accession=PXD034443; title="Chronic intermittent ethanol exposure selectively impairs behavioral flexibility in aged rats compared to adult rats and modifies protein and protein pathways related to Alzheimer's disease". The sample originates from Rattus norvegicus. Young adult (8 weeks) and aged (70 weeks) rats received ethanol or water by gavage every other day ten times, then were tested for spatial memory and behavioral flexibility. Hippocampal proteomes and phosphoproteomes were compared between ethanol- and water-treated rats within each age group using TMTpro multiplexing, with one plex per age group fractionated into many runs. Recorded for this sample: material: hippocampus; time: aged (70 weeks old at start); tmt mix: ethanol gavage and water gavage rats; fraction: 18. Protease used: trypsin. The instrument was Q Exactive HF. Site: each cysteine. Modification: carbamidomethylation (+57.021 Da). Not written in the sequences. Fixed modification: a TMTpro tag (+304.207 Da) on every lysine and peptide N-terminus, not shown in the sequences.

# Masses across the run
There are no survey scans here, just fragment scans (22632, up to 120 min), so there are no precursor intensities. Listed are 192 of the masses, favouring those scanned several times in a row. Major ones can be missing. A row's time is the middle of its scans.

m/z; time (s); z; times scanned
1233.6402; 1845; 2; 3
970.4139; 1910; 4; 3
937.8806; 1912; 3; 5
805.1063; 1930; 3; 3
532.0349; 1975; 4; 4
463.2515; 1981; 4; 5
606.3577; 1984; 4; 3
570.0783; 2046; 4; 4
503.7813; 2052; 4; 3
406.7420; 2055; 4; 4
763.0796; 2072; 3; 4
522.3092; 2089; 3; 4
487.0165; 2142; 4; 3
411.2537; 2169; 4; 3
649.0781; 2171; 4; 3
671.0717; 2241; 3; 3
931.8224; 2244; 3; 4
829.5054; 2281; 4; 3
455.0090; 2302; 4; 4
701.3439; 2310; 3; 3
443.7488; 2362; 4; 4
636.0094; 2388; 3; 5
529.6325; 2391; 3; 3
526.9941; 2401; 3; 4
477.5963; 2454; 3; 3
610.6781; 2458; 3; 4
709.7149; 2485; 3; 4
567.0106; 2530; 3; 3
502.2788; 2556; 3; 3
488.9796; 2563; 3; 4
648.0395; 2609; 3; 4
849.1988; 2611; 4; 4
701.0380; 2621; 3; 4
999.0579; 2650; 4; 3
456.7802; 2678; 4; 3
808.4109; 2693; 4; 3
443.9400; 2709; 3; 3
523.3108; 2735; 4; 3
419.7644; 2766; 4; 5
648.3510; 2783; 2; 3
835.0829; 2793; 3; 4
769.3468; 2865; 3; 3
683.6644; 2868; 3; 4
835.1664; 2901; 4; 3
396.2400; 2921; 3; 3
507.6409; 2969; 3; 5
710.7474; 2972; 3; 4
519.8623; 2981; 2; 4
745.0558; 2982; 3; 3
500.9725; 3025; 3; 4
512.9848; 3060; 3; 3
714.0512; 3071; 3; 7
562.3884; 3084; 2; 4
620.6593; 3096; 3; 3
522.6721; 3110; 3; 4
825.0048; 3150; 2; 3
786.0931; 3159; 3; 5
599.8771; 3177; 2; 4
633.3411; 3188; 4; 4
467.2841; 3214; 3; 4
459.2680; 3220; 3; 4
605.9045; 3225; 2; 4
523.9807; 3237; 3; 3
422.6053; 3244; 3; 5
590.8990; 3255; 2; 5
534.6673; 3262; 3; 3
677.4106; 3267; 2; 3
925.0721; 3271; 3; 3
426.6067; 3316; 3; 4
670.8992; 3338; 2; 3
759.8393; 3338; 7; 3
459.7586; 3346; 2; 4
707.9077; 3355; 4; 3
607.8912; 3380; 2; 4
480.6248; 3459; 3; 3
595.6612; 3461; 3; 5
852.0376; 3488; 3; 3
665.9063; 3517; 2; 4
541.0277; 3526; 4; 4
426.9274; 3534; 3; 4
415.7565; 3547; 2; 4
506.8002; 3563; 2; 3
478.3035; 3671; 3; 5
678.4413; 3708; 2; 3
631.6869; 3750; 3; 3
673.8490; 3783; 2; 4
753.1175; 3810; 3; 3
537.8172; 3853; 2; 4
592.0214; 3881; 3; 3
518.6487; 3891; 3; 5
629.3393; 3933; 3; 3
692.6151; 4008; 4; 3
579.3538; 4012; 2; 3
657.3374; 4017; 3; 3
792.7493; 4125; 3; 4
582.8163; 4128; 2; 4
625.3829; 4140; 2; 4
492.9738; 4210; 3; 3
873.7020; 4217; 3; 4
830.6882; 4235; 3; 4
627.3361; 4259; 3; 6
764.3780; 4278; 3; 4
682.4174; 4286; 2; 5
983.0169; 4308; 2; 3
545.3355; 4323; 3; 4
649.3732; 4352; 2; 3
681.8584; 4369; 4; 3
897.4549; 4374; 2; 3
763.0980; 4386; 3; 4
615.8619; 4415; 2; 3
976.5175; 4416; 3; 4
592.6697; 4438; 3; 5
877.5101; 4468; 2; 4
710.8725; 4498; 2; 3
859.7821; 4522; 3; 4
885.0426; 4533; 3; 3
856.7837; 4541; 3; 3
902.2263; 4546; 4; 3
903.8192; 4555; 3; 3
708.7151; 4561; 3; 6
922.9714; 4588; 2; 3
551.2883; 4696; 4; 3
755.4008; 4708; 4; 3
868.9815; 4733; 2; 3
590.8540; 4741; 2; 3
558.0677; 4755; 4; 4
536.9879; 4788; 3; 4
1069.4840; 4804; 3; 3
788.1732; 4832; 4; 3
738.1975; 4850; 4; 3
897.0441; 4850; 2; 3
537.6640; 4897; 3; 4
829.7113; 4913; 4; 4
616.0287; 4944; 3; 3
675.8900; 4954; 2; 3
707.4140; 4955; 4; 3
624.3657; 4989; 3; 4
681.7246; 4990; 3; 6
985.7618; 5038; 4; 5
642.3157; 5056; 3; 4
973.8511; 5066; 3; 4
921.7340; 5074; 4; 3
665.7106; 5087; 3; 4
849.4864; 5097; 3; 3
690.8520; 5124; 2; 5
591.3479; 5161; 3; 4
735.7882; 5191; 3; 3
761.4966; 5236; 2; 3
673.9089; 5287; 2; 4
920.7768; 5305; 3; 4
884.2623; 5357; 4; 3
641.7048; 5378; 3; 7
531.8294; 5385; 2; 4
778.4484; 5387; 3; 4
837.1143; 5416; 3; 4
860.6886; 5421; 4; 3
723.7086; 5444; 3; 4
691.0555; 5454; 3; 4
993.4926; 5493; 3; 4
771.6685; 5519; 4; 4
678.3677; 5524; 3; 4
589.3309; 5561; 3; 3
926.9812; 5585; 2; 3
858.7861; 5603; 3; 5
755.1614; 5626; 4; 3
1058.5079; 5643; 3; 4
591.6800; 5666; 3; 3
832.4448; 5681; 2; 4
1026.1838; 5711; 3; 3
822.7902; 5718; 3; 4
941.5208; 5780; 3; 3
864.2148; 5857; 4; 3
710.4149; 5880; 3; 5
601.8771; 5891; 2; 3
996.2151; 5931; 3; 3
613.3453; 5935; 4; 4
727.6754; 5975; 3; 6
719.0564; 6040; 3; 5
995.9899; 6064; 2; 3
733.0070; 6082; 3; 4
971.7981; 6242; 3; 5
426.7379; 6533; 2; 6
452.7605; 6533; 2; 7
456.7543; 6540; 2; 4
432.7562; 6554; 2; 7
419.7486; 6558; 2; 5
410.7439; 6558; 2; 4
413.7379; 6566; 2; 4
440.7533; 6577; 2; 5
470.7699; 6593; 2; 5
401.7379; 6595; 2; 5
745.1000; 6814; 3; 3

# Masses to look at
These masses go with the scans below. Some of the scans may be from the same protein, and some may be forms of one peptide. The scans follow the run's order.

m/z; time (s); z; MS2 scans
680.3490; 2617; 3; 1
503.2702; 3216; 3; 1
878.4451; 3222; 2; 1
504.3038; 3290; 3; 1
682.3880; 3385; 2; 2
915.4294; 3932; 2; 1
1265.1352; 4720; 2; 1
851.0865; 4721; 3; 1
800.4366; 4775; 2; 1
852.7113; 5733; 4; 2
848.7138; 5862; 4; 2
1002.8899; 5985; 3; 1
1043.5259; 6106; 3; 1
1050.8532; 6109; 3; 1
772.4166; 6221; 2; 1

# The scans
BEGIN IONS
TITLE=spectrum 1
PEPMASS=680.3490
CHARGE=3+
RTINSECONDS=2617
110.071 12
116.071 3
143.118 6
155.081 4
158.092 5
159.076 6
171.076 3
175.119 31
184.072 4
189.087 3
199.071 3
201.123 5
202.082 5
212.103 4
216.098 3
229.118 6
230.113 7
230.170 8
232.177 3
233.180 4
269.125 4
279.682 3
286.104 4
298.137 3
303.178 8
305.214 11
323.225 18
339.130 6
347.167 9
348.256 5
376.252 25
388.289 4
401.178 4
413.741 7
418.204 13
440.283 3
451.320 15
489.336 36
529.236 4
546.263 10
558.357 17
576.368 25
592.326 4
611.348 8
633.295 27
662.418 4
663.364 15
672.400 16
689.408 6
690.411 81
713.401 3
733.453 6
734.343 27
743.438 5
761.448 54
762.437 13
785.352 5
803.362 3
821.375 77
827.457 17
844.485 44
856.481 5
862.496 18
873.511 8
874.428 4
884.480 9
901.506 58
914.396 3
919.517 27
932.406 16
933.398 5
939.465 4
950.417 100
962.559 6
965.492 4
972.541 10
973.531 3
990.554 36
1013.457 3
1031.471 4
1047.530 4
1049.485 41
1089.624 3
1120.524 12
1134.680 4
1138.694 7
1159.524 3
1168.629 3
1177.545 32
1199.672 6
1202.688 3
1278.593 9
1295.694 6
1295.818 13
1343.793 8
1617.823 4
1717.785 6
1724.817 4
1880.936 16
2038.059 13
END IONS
Identified fragments:
175.119,y1 +R
347.167,y3 +GD
418.204,y4 +A
546.263,y5 +Q
633.295,y6 +S
734.343,y7 +T
821.375,y8 +S
950.417,y9 +E
1049.485,y10 +V
1120.524,y11 +A
1177.545,y12 +G
1278.593,y13 +T
376.252,b1 +A
489.336,b2 +L
576.368,b3 +S
690.411,b4 +N
761.448,b5 +A
862.496,b6 +T
919.517,b7 +G
990.554,b8 +A
1089.624,b9 +V
158.092,y1-NH3
401.178,y4-NH3
529.236,y5-NH3
803.362,y8-H2O
932.406,y9-H2O
933.398,y9-NH3
1031.471,y10-H2O
1159.524,y12-H2O
558.357,b3-H2O
672.400,b4-H2O
743.438,b5-H2O
844.485,b6-H2O
901.506,b7-H2O
972.541,b8-H2O
973.531,b8-NH3
348.256,a1
662.418,a4
733.453,a5
962.559,a8
159.076,internal-TG
171.076,internal-ST-H2O
184.072,internal-SN-H2O
189.087,internal-ST
201.123,internal-LS
202.082,internal-SN
212.103,internal-ATG-H2O
216.098,internal-SQ
229.118,internal-VE
230.113,internal-ATG
305.214,cleaved tag
Best hit: ALSNATGAVESTSQAGDR, confident, 99%
From: Protein kinase C and casein kinase substrate in neurons protein 1 (Pacsin1, Q9Z0W5)

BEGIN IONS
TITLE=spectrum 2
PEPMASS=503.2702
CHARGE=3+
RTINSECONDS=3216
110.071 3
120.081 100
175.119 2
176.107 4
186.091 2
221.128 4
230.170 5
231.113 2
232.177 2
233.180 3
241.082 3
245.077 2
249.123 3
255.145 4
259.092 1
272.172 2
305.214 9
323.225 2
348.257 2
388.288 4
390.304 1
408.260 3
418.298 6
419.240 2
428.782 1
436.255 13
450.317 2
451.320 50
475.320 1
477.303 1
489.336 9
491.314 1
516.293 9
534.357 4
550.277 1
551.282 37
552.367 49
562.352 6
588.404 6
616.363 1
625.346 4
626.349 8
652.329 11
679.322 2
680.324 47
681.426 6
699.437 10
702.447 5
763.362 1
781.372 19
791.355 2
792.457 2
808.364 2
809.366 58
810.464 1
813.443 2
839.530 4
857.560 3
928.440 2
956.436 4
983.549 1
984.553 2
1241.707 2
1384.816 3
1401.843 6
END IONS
Identified fragments:
451.320,y1 +K
552.367,y2 +T
699.437,y3 +F
436.255,b1 +M
551.282,b2 +D
680.324,b3 +E
809.366,b4 +E
956.436,b5 +F
534.357,y2-H2O
681.426,y3-H2O
810.464,y4-H2O
791.355,b4-H2O
408.260,a1
652.329,a3
781.372,a4
928.440,a5
221.128,internal-FT-CO
231.113,internal-FT-H2O
241.082,internal-EE-H2O
245.077,internal-DE
249.123,internal-FT
259.092,internal-EE
120.081,imm F
305.214,cleaved tag
Best hit: MDEEFTK, confident, 99%
From: Eukaryotic translation initiation factor 3 subunit C (Eif3c, B5DFC8)

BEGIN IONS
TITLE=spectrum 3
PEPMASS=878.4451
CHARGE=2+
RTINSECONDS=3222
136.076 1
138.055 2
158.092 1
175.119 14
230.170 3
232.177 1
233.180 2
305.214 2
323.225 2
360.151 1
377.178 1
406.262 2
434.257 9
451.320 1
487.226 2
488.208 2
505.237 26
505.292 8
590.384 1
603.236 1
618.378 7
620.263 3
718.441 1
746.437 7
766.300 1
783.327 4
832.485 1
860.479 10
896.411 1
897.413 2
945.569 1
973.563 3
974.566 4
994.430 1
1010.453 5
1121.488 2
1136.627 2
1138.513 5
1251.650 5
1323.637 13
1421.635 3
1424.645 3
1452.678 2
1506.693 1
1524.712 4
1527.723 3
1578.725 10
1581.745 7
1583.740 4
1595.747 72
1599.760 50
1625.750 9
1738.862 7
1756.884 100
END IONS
Identified fragments:
175.119,y1 +R
377.178,y3 +SD
505.237,y4 +Q
620.263,y5 +D
783.327,y6 +Y
896.411,y7 +I
1010.453,y8 +N
1138.513,y9 +Q
434.257,b1 +E
505.292,b2 +A
618.378,b3 +L
746.437,b4 +Q
860.479,b5 +N
973.563,b6 +I
1136.627,b7 +Y
1251.650,b8 +D
158.092,y1-NH3
360.151,y3-NH3
487.226,y4-H2O
488.208,y4-NH3
603.236,y5-NH3
766.300,y6-NH3
1121.488,y9-NH3
406.262,a1
590.384,a3
718.441,a4
832.485,a5
945.569,a6
136.076,imm Y
305.214,cleaved tag
897.413,y7 iso1
974.566,b6 iso1
Best hit: EALQNIYDQSDR, confident, 99%
From: Dihydropyrimidinase-related protein 2 (Dpysl2, A0A8I6ANE0)

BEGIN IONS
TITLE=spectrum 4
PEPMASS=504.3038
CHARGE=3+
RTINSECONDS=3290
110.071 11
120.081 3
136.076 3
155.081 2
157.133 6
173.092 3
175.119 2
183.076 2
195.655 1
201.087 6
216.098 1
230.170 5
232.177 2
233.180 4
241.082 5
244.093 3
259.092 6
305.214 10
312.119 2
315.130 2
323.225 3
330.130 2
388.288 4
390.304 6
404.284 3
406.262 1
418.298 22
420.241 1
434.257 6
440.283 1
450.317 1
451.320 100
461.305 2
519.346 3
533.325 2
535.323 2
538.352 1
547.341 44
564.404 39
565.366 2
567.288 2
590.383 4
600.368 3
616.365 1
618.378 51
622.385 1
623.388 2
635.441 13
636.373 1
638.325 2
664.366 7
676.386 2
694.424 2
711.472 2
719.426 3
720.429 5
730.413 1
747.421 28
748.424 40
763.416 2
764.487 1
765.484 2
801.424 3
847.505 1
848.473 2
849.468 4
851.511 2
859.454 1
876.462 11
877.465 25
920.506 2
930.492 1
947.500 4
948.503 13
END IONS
Identified fragments:
451.320,y1 +K
564.404,y2 +I
635.441,y3 +A
764.487,y4 +E
418.298,b1 +I
547.341,b2 +E
618.378,b3 +A
747.421,b4 +E
876.462,b5 +E
947.500,b6 +A
600.368,b3-H2O
390.304,a1
519.346,a2
590.383,a3
719.426,a4
848.473,a5
173.092,internal-EA-CO
183.076,internal-EA-H2O
201.087,internal-EA
241.082,internal-EE-H2O
259.092,internal-EE
312.119,internal-EAE-H2O
330.130,internal-EAE
305.214,cleaved tag
Best hit: IEAEEAIK, confident, 99%
From: ELAV-like protein 4 (Elavl4, O09032) (or a close relative)

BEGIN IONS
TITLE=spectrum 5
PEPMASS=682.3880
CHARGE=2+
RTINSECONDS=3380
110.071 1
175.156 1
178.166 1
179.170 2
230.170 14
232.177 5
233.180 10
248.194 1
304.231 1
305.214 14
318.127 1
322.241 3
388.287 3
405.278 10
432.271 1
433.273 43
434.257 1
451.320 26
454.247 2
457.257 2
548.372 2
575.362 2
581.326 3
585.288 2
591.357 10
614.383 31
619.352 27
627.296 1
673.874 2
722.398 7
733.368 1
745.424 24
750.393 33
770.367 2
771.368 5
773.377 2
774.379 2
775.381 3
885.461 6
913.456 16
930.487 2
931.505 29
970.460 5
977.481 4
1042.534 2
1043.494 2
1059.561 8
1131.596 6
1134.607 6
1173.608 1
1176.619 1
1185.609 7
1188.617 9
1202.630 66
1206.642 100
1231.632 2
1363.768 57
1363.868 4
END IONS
Identified fragments: no assignments
Best hit: unassigned

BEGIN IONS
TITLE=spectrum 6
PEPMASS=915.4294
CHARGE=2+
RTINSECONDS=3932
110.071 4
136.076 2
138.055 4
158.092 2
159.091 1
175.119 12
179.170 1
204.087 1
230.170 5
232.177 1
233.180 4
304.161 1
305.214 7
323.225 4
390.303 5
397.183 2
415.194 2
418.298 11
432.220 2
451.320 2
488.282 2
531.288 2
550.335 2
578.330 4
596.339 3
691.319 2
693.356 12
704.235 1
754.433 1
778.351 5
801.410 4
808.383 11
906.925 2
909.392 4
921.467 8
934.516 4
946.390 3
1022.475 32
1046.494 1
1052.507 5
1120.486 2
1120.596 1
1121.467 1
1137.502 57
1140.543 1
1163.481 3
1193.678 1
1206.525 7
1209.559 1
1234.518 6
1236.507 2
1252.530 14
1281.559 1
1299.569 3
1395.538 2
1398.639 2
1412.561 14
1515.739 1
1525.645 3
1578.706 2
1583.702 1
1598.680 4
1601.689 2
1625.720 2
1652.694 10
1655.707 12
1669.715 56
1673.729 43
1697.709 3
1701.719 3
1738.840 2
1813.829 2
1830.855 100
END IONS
Identified fragments:
175.119,y1 +R
304.161,y2 +E
432.220,y3 +Q
531.288,y4 +V
691.319,y5 +C
778.351,y6 +S
909.392,y7 +M
1022.475,y8 +L
1137.502,y9 +D
1252.530,y10 +N(+0.98)
1412.561,y11 +C
418.298,b1 +L
578.330,b2 +C
693.356,b3 +N(+0.98)
808.383,b4 +D
921.467,b5 +L
1052.507,b6 +M
1299.569,b8 +SC
1398.639,b9 +V
158.092,y1-NH3
415.194,y3-NH3
1120.486,y9-NH3
1234.518,y10-H2O
1395.538,y11-NH3
1281.559,b8-H2O
390.303,a1
550.335,a2
906.925,prec-NH3++
305.214,cleaved tag
Best hit: LCN(+0.98)DLMSCVQER, confident, 99%
From: Protein kinase C and casein kinase substrate in neurons protein 1 (Pacsin1, Q9Z0W5)

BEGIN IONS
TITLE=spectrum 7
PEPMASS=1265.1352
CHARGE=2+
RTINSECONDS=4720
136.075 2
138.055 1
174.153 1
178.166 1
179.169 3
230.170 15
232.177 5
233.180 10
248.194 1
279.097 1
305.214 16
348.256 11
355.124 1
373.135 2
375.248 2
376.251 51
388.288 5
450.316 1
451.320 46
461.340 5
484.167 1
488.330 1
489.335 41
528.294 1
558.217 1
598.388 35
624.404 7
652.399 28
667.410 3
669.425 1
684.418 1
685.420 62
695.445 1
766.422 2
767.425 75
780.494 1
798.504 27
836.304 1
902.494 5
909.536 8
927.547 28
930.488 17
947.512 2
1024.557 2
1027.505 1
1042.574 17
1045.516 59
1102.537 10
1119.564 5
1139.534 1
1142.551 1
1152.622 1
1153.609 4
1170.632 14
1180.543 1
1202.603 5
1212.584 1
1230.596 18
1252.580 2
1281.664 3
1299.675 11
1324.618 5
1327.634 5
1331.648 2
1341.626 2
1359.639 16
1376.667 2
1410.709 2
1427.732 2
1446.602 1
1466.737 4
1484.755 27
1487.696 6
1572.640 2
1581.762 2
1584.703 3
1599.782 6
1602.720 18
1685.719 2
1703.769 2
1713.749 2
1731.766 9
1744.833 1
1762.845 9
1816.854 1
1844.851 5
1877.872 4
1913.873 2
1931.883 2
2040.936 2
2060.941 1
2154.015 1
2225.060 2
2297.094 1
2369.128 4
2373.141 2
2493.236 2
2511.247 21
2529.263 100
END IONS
Identified fragments:
451.320,y1 +K
598.388,y2 +F
685.420,y3 +S
798.504,y4 +L
927.547,y5 +E
1042.574,y6 +D
1170.632,y7 +Q
1299.675,y8 +E
1427.732,y9 +Q
1484.755,y10 +G
1599.782,y11 +D
1762.845,y12 +Y
1877.872,y13 +D
2040.936,y14 +Y
2154.015,y15 +L
376.251,b1 +A
489.335,b2 +L
652.399,b3 +Y
767.425,b4 +D
930.488,b5 +Y
1045.516,b6 +D
1102.537,b7 +G
1230.596,b8 +Q
1359.639,b9 +E
1487.696,b10 +Q
1602.720,b11 +D
1731.766,b12 +E
1844.851,b13 +L
1931.883,b14 +S
667.410,y3-H2O
780.494,y4-H2O
909.536,y5-H2O
1024.557,y6-H2O
1152.622,y7-H2O
1153.609,y7-NH3
1281.664,y8-H2O
1410.709,y9-NH3
1466.737,y10-H2O
1581.762,y11-H2O
1744.833,y12-H2O
1027.505,b6-H2O
1212.584,b8-H2O
1341.626,b9-H2O
1584.703,b11-H2O
1713.749,b12-H2O
1913.873,b14-H2O
2060.941,b15-H2O
348.256,a1
461.340,a2
624.404,a3
902.494,a5
1202.603,a8
1331.648,a9
1703.769,a12
1816.854,a13
2529.263,prec
279.097,internal-YD
355.124,internal-EQD-H2O
373.135,internal-EQD
136.075,imm Y
305.214,cleaved tag
Best hit: ALYDYDGQEQDELSFK, confident, 99%
From: Protein kinase C and casein kinase substrate in neurons protein 1 (Pacsin1, Q9Z0W5)

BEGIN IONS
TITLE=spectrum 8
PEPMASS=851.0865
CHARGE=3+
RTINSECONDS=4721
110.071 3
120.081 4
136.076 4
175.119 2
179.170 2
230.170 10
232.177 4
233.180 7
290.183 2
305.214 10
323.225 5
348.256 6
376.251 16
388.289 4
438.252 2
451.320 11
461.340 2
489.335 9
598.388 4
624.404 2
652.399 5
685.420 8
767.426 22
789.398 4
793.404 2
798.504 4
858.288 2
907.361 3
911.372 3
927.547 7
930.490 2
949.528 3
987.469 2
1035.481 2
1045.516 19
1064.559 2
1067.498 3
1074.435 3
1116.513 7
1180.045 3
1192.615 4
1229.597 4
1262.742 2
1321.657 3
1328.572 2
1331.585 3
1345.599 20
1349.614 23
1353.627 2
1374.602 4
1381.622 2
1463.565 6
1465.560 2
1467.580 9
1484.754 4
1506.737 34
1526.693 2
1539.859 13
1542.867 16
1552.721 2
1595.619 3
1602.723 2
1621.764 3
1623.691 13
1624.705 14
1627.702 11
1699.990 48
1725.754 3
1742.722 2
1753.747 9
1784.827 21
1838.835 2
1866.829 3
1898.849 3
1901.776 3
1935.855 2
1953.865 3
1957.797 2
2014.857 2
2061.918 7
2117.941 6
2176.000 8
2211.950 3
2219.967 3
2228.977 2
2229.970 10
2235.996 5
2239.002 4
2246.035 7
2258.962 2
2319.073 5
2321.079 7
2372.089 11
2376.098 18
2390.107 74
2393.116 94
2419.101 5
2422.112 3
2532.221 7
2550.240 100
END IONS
Compared with scan 7, this peptide measures about 21.98 Da heavier. The peaks in common include that scan's b4, b5, b6, y1, y2, y3, y4 and y5. Moved by the same mass: that scan's b11 to 1624.705, b12 to 1753.747, b13 to 1866.829, b14 to 1953.865, y6 to 1064.559.
Identified fragments:
451.320,y1 +K
598.388,y2 +F
685.420,y3 +S
798.504,y4 +L
927.547,y5 +E
1064.559,y6 +D(+21.98)
1192.615,y7 +Q
1321.657,y8 +E
1506.737,y10 +GQ
1621.764,y11 +D
1784.827,y12 +Y
2176.000,y15 +LYD
376.251,b1 +A
489.335,b2 +L
652.399,b3 +Y
767.426,b4 +D
930.490,b5 +Y
1045.516,b6 +D
1624.705,b11
1753.747,b12 +E
1866.829,b13 +L
1953.865,b14 +S
1935.855,b14-H2O
348.256,a1
461.340,a2
624.404,a3
1725.754,a12
1838.835,a13
120.081,imm F
136.076,imm Y
305.214,cleaved tag
Best hit: ALYDYDGQEQDELSFK + a sodium ion in place of a proton (+21.982 Da) (site open), fairly confident, 90%
From: Protein kinase C and casein kinase substrate in neurons protein 1 (Pacsin1, Q9Z0W5)

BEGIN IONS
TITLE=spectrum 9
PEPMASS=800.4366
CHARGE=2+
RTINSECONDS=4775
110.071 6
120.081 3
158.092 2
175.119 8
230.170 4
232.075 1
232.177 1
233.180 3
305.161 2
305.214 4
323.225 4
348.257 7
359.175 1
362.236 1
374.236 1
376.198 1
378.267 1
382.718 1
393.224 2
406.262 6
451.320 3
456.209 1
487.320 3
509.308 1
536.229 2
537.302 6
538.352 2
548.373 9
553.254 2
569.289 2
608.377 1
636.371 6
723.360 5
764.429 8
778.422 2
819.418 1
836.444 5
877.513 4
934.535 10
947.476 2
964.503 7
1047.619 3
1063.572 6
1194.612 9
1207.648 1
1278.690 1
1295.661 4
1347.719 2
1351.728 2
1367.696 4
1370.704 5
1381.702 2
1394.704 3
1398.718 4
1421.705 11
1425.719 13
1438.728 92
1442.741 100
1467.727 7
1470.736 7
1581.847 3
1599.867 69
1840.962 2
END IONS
Identified fragments:
175.119,y1 +R
393.224,y3 +AF
553.254,y4 +C
723.360,y6 +GI
836.444,y7 +L
964.503,y8 +Q
1063.572,y9 +V
1194.612,y10 +M
406.262,b1 +T
537.302,b2 +M
636.371,b3 +V
764.429,b4 +Q
877.513,b5 +L
934.535,b6 +G
1047.619,b7 +I
1207.648,b8 +C
1278.690,b9 +A
158.092,y1-NH3
305.161,y2-NH3
376.198,y3-NH3
536.229,y4-NH3
819.418,y7-NH3
947.476,y8-NH3
378.267,a1
509.308,a2
608.377,a3
1599.867,prec
359.175,internal-MVQ
120.081,imm F
305.214,cleaved tag
Best hit: TMVQLGICAFR, confident, 99%
From: Eukaryotic translation initiation factor 3 subunit C (Eif3c, B5DFC8)

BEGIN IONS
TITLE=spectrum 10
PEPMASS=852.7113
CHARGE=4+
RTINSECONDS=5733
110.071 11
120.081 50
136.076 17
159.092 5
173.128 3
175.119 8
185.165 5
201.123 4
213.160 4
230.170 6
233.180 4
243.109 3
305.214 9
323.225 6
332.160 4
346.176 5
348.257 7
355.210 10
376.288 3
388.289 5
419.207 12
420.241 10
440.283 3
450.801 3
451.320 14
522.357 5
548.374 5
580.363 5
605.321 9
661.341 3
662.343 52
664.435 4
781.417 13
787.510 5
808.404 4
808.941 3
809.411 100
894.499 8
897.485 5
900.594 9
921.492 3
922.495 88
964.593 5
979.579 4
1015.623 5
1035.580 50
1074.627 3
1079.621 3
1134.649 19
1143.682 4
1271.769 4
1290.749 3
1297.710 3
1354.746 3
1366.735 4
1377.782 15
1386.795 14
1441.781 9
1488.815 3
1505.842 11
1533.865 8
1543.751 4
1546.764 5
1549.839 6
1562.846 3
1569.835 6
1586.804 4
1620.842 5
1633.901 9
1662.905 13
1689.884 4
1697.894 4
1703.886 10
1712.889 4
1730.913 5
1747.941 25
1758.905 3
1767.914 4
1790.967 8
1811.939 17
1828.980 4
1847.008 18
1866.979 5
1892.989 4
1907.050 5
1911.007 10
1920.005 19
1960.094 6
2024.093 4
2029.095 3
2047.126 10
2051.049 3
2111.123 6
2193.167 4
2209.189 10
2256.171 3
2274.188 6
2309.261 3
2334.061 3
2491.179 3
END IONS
Identified fragments:
175.119,y1 +R
419.207,y3 +PM(+15.99)
964.593,y5 +IK
1079.621,y6 +D
1354.746,y8 +FQ
1441.781,y9 +S
1569.835,y10 +Q
1697.894,y11 +Q
1811.939,y12 +N
1911.007,y13 +V
2024.093,y14 +L
2111.123,y15 +S
2274.188,y16 +Y
420.241,b1 +N(+0.98)
605.321,b3 +GQ
662.343,b4 +G
809.411,b5 +F
922.495,b6 +I
1035.580,b7 +L
1134.649,b8 +V
1297.710,b9 +Y
355.210,y3-CH4SO
787.510,y4-CH4SO
900.594,y5-CH4SO
1015.623,y6-CH4SO
1143.682,y7-CH4SO
1290.749,y8-CH4SO
1377.782,y9-CH4SO
1505.842,y10-CH4SO
1633.901,y11-CH4SO
1747.941,y12-CH4SO
1847.008,y13-CH4SO
1892.989,y13-H2O
1960.094,y14-CH4SO
2047.126,y15-CH4SO
2256.171,y16-H2O
2309.261,y17-CH4SO
1366.735,b10-H2O
781.417,a5
894.499,a6
173.128,internal-SL-CO
185.165,internal-LV-CO
201.123,internal-SL
213.160,internal-LV
243.109,internal-NQ
120.081,imm F
136.076,imm Y
305.214,cleaved tag
Best hit: N(+0.98)GQGFILVYSLVNQQSFQDIKPM(+15.99)R, fairly confident, 90% / N(+0.98)GQGFILVYSLVNQQSFQDIKP(+15.99)MR, doubtful, 10%
From: Ras-related protein Rap-2b (Rap2b, P61227)

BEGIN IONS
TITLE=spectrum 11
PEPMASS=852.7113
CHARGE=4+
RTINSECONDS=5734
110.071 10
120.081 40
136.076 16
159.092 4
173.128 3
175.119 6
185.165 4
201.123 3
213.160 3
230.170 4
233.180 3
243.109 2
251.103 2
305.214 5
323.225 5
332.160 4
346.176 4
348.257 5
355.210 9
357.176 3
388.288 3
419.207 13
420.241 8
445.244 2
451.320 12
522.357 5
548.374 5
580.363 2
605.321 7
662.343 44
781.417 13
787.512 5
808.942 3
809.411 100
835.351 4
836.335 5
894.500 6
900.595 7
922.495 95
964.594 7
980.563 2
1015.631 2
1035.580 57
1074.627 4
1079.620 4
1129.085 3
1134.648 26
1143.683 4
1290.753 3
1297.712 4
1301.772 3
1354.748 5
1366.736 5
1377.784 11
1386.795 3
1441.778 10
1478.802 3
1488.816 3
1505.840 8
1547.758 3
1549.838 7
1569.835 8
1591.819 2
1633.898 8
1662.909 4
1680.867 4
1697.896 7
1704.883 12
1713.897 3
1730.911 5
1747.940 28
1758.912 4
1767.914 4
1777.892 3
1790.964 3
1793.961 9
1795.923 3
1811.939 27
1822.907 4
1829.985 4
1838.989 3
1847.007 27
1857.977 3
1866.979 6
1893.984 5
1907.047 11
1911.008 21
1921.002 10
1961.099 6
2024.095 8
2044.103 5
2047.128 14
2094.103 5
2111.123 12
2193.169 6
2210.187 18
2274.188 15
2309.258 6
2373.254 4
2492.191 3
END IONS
The same precursor as scan 10 and at about the same time. Shared peaks include that scan's y9, y10, y11, y12, y13, y14, y15 and y16.
Identified fragments:
175.119,y1 +R
419.207,y3 +PM(+15.99)
964.594,y5 +IK
1079.620,y6 +D
1354.748,y8 +FQ
1441.778,y9 +S
1569.835,y10 +Q
1697.896,y11 +Q
1811.939,y12 +N
1911.008,y13 +V
2024.095,y14 +L
2111.123,y15 +S
2274.188,y16 +Y
2373.254,y17 +V
420.241,b1 +N(+0.98)
605.321,b3 +GQ
662.343,b4 +G
809.411,b5 +F
922.495,b6 +I
1035.580,b7 +L
1134.648,b8 +V
1297.712,b9 +Y
1838.989,b14
355.210,y3-CH4SO
787.512,y4-CH4SO
900.595,y5-CH4SO
1143.683,y7-CH4SO
1290.753,y8-CH4SO
1377.784,y9-CH4SO
1505.840,y10-CH4SO
1633.898,y11-CH4SO
1680.867,y11-NH3
1747.940,y12-CH4SO
1847.007,y13-CH4SO
1893.984,y13-NH3
2047.128,y15-CH4SO
2094.103,y15-NH3
2210.187,y16-CH4SO
1129.085,y16-NH3++
2309.258,y17-CH4SO
1366.736,b10-H2O
781.417,a5
894.500,a6
173.128,internal-SL-CO
185.165,internal-LV-CO
201.123,internal-SL
213.160,internal-LV
243.109,internal-NQ
251.103,internal-YS
357.176,internal-QDI
120.081,imm F
136.076,imm Y
305.214,cleaved tag
Best hit: N(+0.98)GQGFILVYSLVNQQSFQDIKPM(+15.99)R, fairly confident, 90% / N(+0.98)GQGFILVYSLVNQQSFQDIKP(+15.99)MR, doubtful, 10%
From: Ras-related protein Rap-2b (Rap2b, P61227)

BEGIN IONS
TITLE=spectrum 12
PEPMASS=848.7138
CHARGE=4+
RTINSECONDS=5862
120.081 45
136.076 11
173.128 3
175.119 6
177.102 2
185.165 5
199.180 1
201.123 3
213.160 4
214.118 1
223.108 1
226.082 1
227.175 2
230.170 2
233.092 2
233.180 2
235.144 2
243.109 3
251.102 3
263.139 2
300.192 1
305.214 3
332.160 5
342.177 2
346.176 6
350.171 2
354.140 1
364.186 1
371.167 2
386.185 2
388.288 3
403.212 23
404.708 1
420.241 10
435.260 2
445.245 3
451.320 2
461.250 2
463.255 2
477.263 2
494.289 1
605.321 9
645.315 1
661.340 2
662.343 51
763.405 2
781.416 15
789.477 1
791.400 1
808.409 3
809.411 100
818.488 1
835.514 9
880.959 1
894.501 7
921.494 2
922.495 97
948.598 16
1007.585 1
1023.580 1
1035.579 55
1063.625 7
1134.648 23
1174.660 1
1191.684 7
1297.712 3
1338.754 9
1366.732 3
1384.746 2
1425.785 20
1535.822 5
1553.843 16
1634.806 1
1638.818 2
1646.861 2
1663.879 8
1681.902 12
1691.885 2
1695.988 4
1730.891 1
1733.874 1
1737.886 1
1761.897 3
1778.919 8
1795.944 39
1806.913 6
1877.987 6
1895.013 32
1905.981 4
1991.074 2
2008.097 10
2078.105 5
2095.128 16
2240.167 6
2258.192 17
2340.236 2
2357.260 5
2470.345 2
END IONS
Relative to scan 10, the neutral mass is about 15.99 Da lighter. Recurring here: scan 10's b3, b4, b5, b6, b7, b8, b9 and y1. Shifted by that mass: that scan's y3 to 403.212, y5 to 948.598, y6 to 1063.625, y8 to 1338.754, y9 to 1425.785.
Identified fragments:
175.119,y1 +R
403.212,y3 +PM
835.514,y4 +K
948.598,y5 +I
1063.625,y6 +D
1191.684,y7 +Q
1338.754,y8 +F
1425.785,y9 +S
1553.843,y10 +Q
1681.902,y11 +Q
1795.944,y12 +N
1895.013,y13 +V
2008.097,y14 +L
2095.128,y15 +S
2258.192,y16 +Y
2357.260,y17 +V
2470.345,y18 +L
420.241,b1 +N(+0.98)
477.263,b2 +G
605.321,b3 +Q
662.343,b4 +G
809.411,b5 +F
922.495,b6 +I
1035.579,b7 +L
1134.648,b8 +V
1297.712,b9 +Y
1384.746,b10 +S
386.185,y3-NH3
818.488,y4-NH3
1174.660,y7-NH3
1535.822,y10-H2O
1663.879,y11-H2O
1778.919,y12-NH3
1877.987,y13-NH3
1991.074,y14-NH3
2078.105,y15-NH3
2240.167,y16-H2O
2340.236,y17-NH3
645.315,b4-NH3
791.400,b5-H2O
1366.732,b10-H2O
781.416,a5
894.501,a6
1007.585,a7
173.128,internal-SL-CO
185.165,internal-LV-CO
199.180,internal-IL-CO
201.123,internal-SL
213.160,internal-LV
214.118,internal-VN
223.108,internal-YS-CO
227.175,internal-IL
233.092,internal-YS-H2O
235.144,internal-VY-CO
243.109,internal-NQ
251.102,internal-YS
263.139,internal-VY
300.192,internal-SLV
332.160,internal-VYS-H2O
342.177,internal-VNQ
346.176,internal-YSL-H2O
350.171,internal-VYS
364.186,internal-YSL
371.167,internal-NQQ
463.255,internal-LVYS
789.477,internal-QDIK
120.081,imm F
136.076,imm Y
305.214,cleaved tag
Best hit: N(+0.98)GQGFILVYSLVNQQSFQDIKPMR, confident, 99%
From: Ras-related protein Rap-2b (Rap2b, P61227)

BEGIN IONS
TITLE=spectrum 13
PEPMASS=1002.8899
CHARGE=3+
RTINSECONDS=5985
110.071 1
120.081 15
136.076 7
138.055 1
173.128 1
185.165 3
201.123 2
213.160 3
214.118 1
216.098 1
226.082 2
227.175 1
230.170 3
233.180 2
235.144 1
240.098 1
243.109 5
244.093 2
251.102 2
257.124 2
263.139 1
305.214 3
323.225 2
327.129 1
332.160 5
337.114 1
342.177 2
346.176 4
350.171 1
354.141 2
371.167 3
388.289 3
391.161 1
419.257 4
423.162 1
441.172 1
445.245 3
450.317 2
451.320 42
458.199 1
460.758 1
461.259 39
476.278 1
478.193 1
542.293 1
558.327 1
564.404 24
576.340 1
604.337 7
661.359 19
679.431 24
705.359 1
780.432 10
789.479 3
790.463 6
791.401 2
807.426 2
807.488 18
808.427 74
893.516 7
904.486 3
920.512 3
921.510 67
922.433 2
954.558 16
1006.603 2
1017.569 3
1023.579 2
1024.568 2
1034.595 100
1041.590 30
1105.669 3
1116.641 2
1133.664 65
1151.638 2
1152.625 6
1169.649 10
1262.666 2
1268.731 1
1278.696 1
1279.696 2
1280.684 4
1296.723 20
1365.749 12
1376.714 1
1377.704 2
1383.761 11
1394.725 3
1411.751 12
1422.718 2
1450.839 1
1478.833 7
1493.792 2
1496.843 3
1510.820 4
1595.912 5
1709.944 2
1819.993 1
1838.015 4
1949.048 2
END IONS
Identified fragments:
451.320,y1 +K
564.404,y2 +I
679.431,y3 +D
807.488,y4 +Q
954.558,y5 +F
1041.590,y6 +S
1169.649,y7 +Q
1411.751,y9 +NQ
1510.820,y10 +V
419.257,b1 +N
476.278,b2 +G
604.337,b3 +Q
661.359,b4 +G
808.427,b5 +F
921.510,b6 +I
1034.595,b7 +L
1133.664,b8 +V
1296.723,b9 +Y
1383.761,b10 +S
1496.843,b11 +L
1595.912,b12 +V
1709.944,b13 +N
1838.015,b14 +Q
789.479,y4-H2O
790.463,y4-NH3
1023.579,y6-H2O
1024.568,y6-NH3
1151.638,y7-H2O
1152.625,y7-NH3
1280.684,y8-NH3
1394.725,y9-NH3
1493.792,y10-NH3
791.401,b5-NH3
904.486,b6-NH3
1017.569,b7-NH3
1116.641,b8-NH3
1279.696,b9-NH3
1365.749,b10-H2O
1478.833,b11-H2O
1819.993,b14-H2O
1949.048,b15-NH3
576.340,a3
780.432,a5
893.516,a6
1006.603,a7
1105.669,a8
1268.731,a9
173.128,internal-SL-CO
185.165,internal-LV-CO
201.123,internal-SL
213.160,internal-LV
214.118,internal-VN
216.098,internal-QS
227.175,internal-IL
235.144,internal-VY-CO
243.109,internal-NQ
244.093,internal-QD
251.102,internal-YS
257.124,internal-QQ
263.139,internal-VY
332.160,internal-VYS-H2O
342.177,internal-VNQ
350.171,internal-VYS
371.167,internal-NQQ
391.161,internal-FQD
458.199,internal-NQQS
478.193,internal-SFQD
120.081,imm F
136.076,imm Y
305.214,cleaved tag
Best hit: NGQGFILVYSLVNQQSFQDIK, confident, 99%
From: Ras-related protein Rap-2b (Rap2b, P61227)

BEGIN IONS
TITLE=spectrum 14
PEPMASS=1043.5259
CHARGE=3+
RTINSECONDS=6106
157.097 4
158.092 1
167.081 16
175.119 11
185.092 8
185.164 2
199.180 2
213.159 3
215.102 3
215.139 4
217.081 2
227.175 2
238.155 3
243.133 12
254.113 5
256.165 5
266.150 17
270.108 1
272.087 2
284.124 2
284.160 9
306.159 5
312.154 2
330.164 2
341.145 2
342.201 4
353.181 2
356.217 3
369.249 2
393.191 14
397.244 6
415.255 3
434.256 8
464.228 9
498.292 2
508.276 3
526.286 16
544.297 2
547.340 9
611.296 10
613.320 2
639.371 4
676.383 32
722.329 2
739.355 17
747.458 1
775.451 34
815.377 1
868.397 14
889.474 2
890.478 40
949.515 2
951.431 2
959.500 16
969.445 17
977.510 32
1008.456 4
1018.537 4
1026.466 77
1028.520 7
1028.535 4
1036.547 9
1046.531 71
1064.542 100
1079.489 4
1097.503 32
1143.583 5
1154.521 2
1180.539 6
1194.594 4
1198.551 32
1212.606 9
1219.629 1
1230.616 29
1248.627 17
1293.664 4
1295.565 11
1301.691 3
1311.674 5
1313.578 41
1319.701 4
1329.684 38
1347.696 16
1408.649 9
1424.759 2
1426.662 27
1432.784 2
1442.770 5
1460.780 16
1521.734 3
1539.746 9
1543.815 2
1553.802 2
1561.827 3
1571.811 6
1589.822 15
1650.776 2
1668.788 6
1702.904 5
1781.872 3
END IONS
Identified fragments:
175.119,y1 +R
306.159,y2 +M
393.191,y3 +S
464.228,y4 +A
611.296,y5 +F
739.355,y6 +Q
868.397,y7 +E
969.445,y8 +T
1026.466,y9 +G
1097.503,y10 +A
1198.551,y11 +T
1313.578,y12 +D
1426.662,y13 +L
1539.746,y14 +I
1668.788,y15 +E
1781.872,y16 +L
434.256,b1 +E
547.340,b2 +I
676.383,b3 +E
775.451,b4 +V
890.478,b5 +D
977.510,b6 +S
1064.542,b7 +S
1248.627,b9 +PS
1347.696,b10 +V
1460.780,b11 +L
1589.822,b12 +E
1702.904,b13 +I
158.092,y1-NH3
722.329,y6-NH3
951.431,y8-H2O
1008.456,y9-H2O
1079.489,y10-H2O
1180.539,y11-H2O
1295.565,y12-H2O
1408.649,y13-H2O
1521.734,y14-H2O
1650.776,y15-H2O
959.500,b6-H2O
1046.531,b7-H2O
1143.583,b8-H2O
1230.616,b9-H2O
1329.684,b10-H2O
1442.770,b11-H2O
1571.811,b12-H2O
747.458,a4
949.515,a6
1036.547,a7
1319.701,a10
1432.784,a11
1561.827,a12
157.097,internal-SP-CO
167.081,internal-SP-H2O
185.092,internal-SP
185.164,internal-VL-CO
199.180,internal-IL-CO
213.159,internal-VL
215.102,internal-VD
215.139,internal-IE-CO
217.081,internal-DT
227.175,internal-IL
243.133,internal-IE
266.150,internal-PSV-H2O
284.160,internal-PSV
312.154,internal-LDT-H2O
330.164,internal-LDT
342.201,internal-IEV
356.217,internal-LEI
397.244,internal-PSVL
526.286,internal-PSVLE
639.371,internal-PSVLEI
Best hit: EIEVDSSPSVLEILDTAGTEQFASMR, confident, 99%
From: Ras-related protein Rap-2b (Rap2b, P61227)

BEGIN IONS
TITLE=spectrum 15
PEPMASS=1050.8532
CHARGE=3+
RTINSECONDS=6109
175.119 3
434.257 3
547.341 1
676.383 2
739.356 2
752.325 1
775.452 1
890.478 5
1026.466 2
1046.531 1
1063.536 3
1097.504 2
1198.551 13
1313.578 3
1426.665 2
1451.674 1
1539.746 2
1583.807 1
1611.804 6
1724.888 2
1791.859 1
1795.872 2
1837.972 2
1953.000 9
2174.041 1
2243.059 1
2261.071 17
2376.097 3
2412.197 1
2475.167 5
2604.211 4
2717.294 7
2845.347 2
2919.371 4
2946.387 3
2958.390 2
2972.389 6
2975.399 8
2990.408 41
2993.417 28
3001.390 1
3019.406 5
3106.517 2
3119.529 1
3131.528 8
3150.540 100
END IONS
Relative to scan 14, this peptide measures about 21.98 Da heavier. The peaks in common include that scan's y1, y6, y9, y10, y11, y12, y13 and y14. Moved by the same mass: that scan's b12 to 1611.804, b13 to 1724.888.
Identified fragments:
175.119,y1 +R
739.356,y6
1026.466,y9 +GTE
1097.504,y10 +A
1198.551,y11 +T
1313.578,y12 +D
1426.665,y13 +L
1539.746,y14 +I
2174.041,y20
2261.071,y21 +S
2376.097,y22 +D
2475.167,y23 +V
2604.211,y24 +E
2717.294,y25 +I
434.257,b1 +E
547.341,b2 +I
676.383,b3 +E
775.452,b4 +V
890.478,b5 +D
1611.804,b12
1724.888,b13 +I
1837.972,b14 +L
1953.000,b15 +D
2412.197,b20
2243.059,y21-H2O
1046.531,b7-H2O
1583.807,a12
3150.540,prec
Best hit: EIEVDSSPSVLEILDTAGTEQFASMR with a sodium ion in place of a proton (+21.982 Da) (unlocalised), fairly confident, 90%
From: Ras-related protein Rap-2b (Rap2b, P61227)

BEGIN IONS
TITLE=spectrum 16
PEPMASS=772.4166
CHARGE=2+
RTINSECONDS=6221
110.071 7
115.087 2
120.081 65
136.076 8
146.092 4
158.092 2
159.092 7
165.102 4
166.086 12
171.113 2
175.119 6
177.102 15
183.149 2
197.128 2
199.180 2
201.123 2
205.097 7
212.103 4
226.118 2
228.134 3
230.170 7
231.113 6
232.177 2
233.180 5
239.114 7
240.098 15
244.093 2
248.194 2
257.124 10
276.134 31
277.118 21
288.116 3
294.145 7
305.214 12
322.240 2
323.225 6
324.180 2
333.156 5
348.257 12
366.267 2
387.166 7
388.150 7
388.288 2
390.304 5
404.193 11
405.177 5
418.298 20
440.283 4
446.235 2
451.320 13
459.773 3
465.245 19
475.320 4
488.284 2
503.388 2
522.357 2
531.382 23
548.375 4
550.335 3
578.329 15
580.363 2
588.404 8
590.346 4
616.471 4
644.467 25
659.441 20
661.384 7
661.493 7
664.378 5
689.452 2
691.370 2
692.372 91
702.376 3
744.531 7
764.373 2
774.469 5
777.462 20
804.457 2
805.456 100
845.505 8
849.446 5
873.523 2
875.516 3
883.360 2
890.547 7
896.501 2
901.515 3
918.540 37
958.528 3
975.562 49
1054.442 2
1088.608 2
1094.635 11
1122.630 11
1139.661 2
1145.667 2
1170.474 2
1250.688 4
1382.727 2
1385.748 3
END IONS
Identified fragments:
166.086,y1 +F
294.145,y2 +Q
465.245,b1 +C
578.329,b2 +L
692.372,b3 +N
805.456,b4 +L
918.540,b5 +L
975.562,b6 +G
1122.630,b7 +F
1250.688,b8 +Q
276.134,y2-H2O
277.118,y2-NH3
404.193,y3-H2O
405.177,y3-NH3
901.515,b5-NH3
958.528,b6-NH3
550.335,a2
664.378,a3
777.462,a4
890.547,a5
1094.635,a7
171.113,internal-LG
177.102,internal-GF-CO
205.097,internal-GF
228.134,internal-LN
257.124,internal-QQ
333.156,internal-GFQ
120.081,imm F
305.214,cleaved tag
Best hit: CLNLLGFQQF, confident, 99%
From: LMBR1 domain containing 2 (Lmbrd2, D3ZUP8)

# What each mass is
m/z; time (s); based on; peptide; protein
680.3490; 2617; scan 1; ALSNATGAVESTSQAGDR; Pacsin1
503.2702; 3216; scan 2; MDEEFTK; Eif3c
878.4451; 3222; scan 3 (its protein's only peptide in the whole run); EALQNIYDQSDR; Dpysl2 (rests on one peptide)
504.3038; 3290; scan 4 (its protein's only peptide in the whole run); IEAEEAIK; Elavl4 (or a close relative) (rests on one peptide)
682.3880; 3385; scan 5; unknown; -
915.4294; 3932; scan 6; LCN(+0.98)DLMSCVQER; Pacsin1
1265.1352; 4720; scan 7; ALYDYDGQEQDELSFK; Pacsin1
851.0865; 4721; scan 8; ALYDYDGQEQDELSFK with a sodium ion in place of a proton (+21.982 Da); the site is not settled; Pacsin1
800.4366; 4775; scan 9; TMVQLGICAFR; Eif3c
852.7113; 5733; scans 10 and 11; N(+0.98)GQGFILVYSLVNQQSFQDIKPM(+15.99)R (site uncertain); Rap2b
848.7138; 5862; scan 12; N(+0.98)GQGFILVYSLVNQQSFQDIKPMR; Rap2b
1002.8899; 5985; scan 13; NGQGFILVYSLVNQQSFQDIK; Rap2b
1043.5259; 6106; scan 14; EIEVDSSPSVLEILDTAGTEQFASMR; Rap2b
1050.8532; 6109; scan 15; EIEVDSSPSVLEILDTAGTEQFASMR + a sodium ion in place of a proton (+21.982 Da) (site open); Rap2b
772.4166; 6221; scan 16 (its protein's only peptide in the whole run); CLNLLGFQQF; Lmbrd2 (rests on one peptide)

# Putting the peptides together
- Scans 1, 6, 7 and 8: 3 peptides of Protein kinase C and casein kinase substrate in neurons protein 1 (Pacsin1, Q9Z0W5). These scans cover residues 35-46, 324-341 and 389-404 of its 441 residues.
- Scans 2 and 9: 2 peptides of Eukaryotic translation initiation factor 3 subunit C (Eif3c, B5DFC8). These scans cover residues 449-455 and 610-620 of its 911 residues.
- Scans 10, 11, 12, 13, 14 and 15: 3 peptides of Ras-related protein Rap-2b (Rap2b, P61227). These scans cover residues 43-68 and 74-97 of its 183 residues.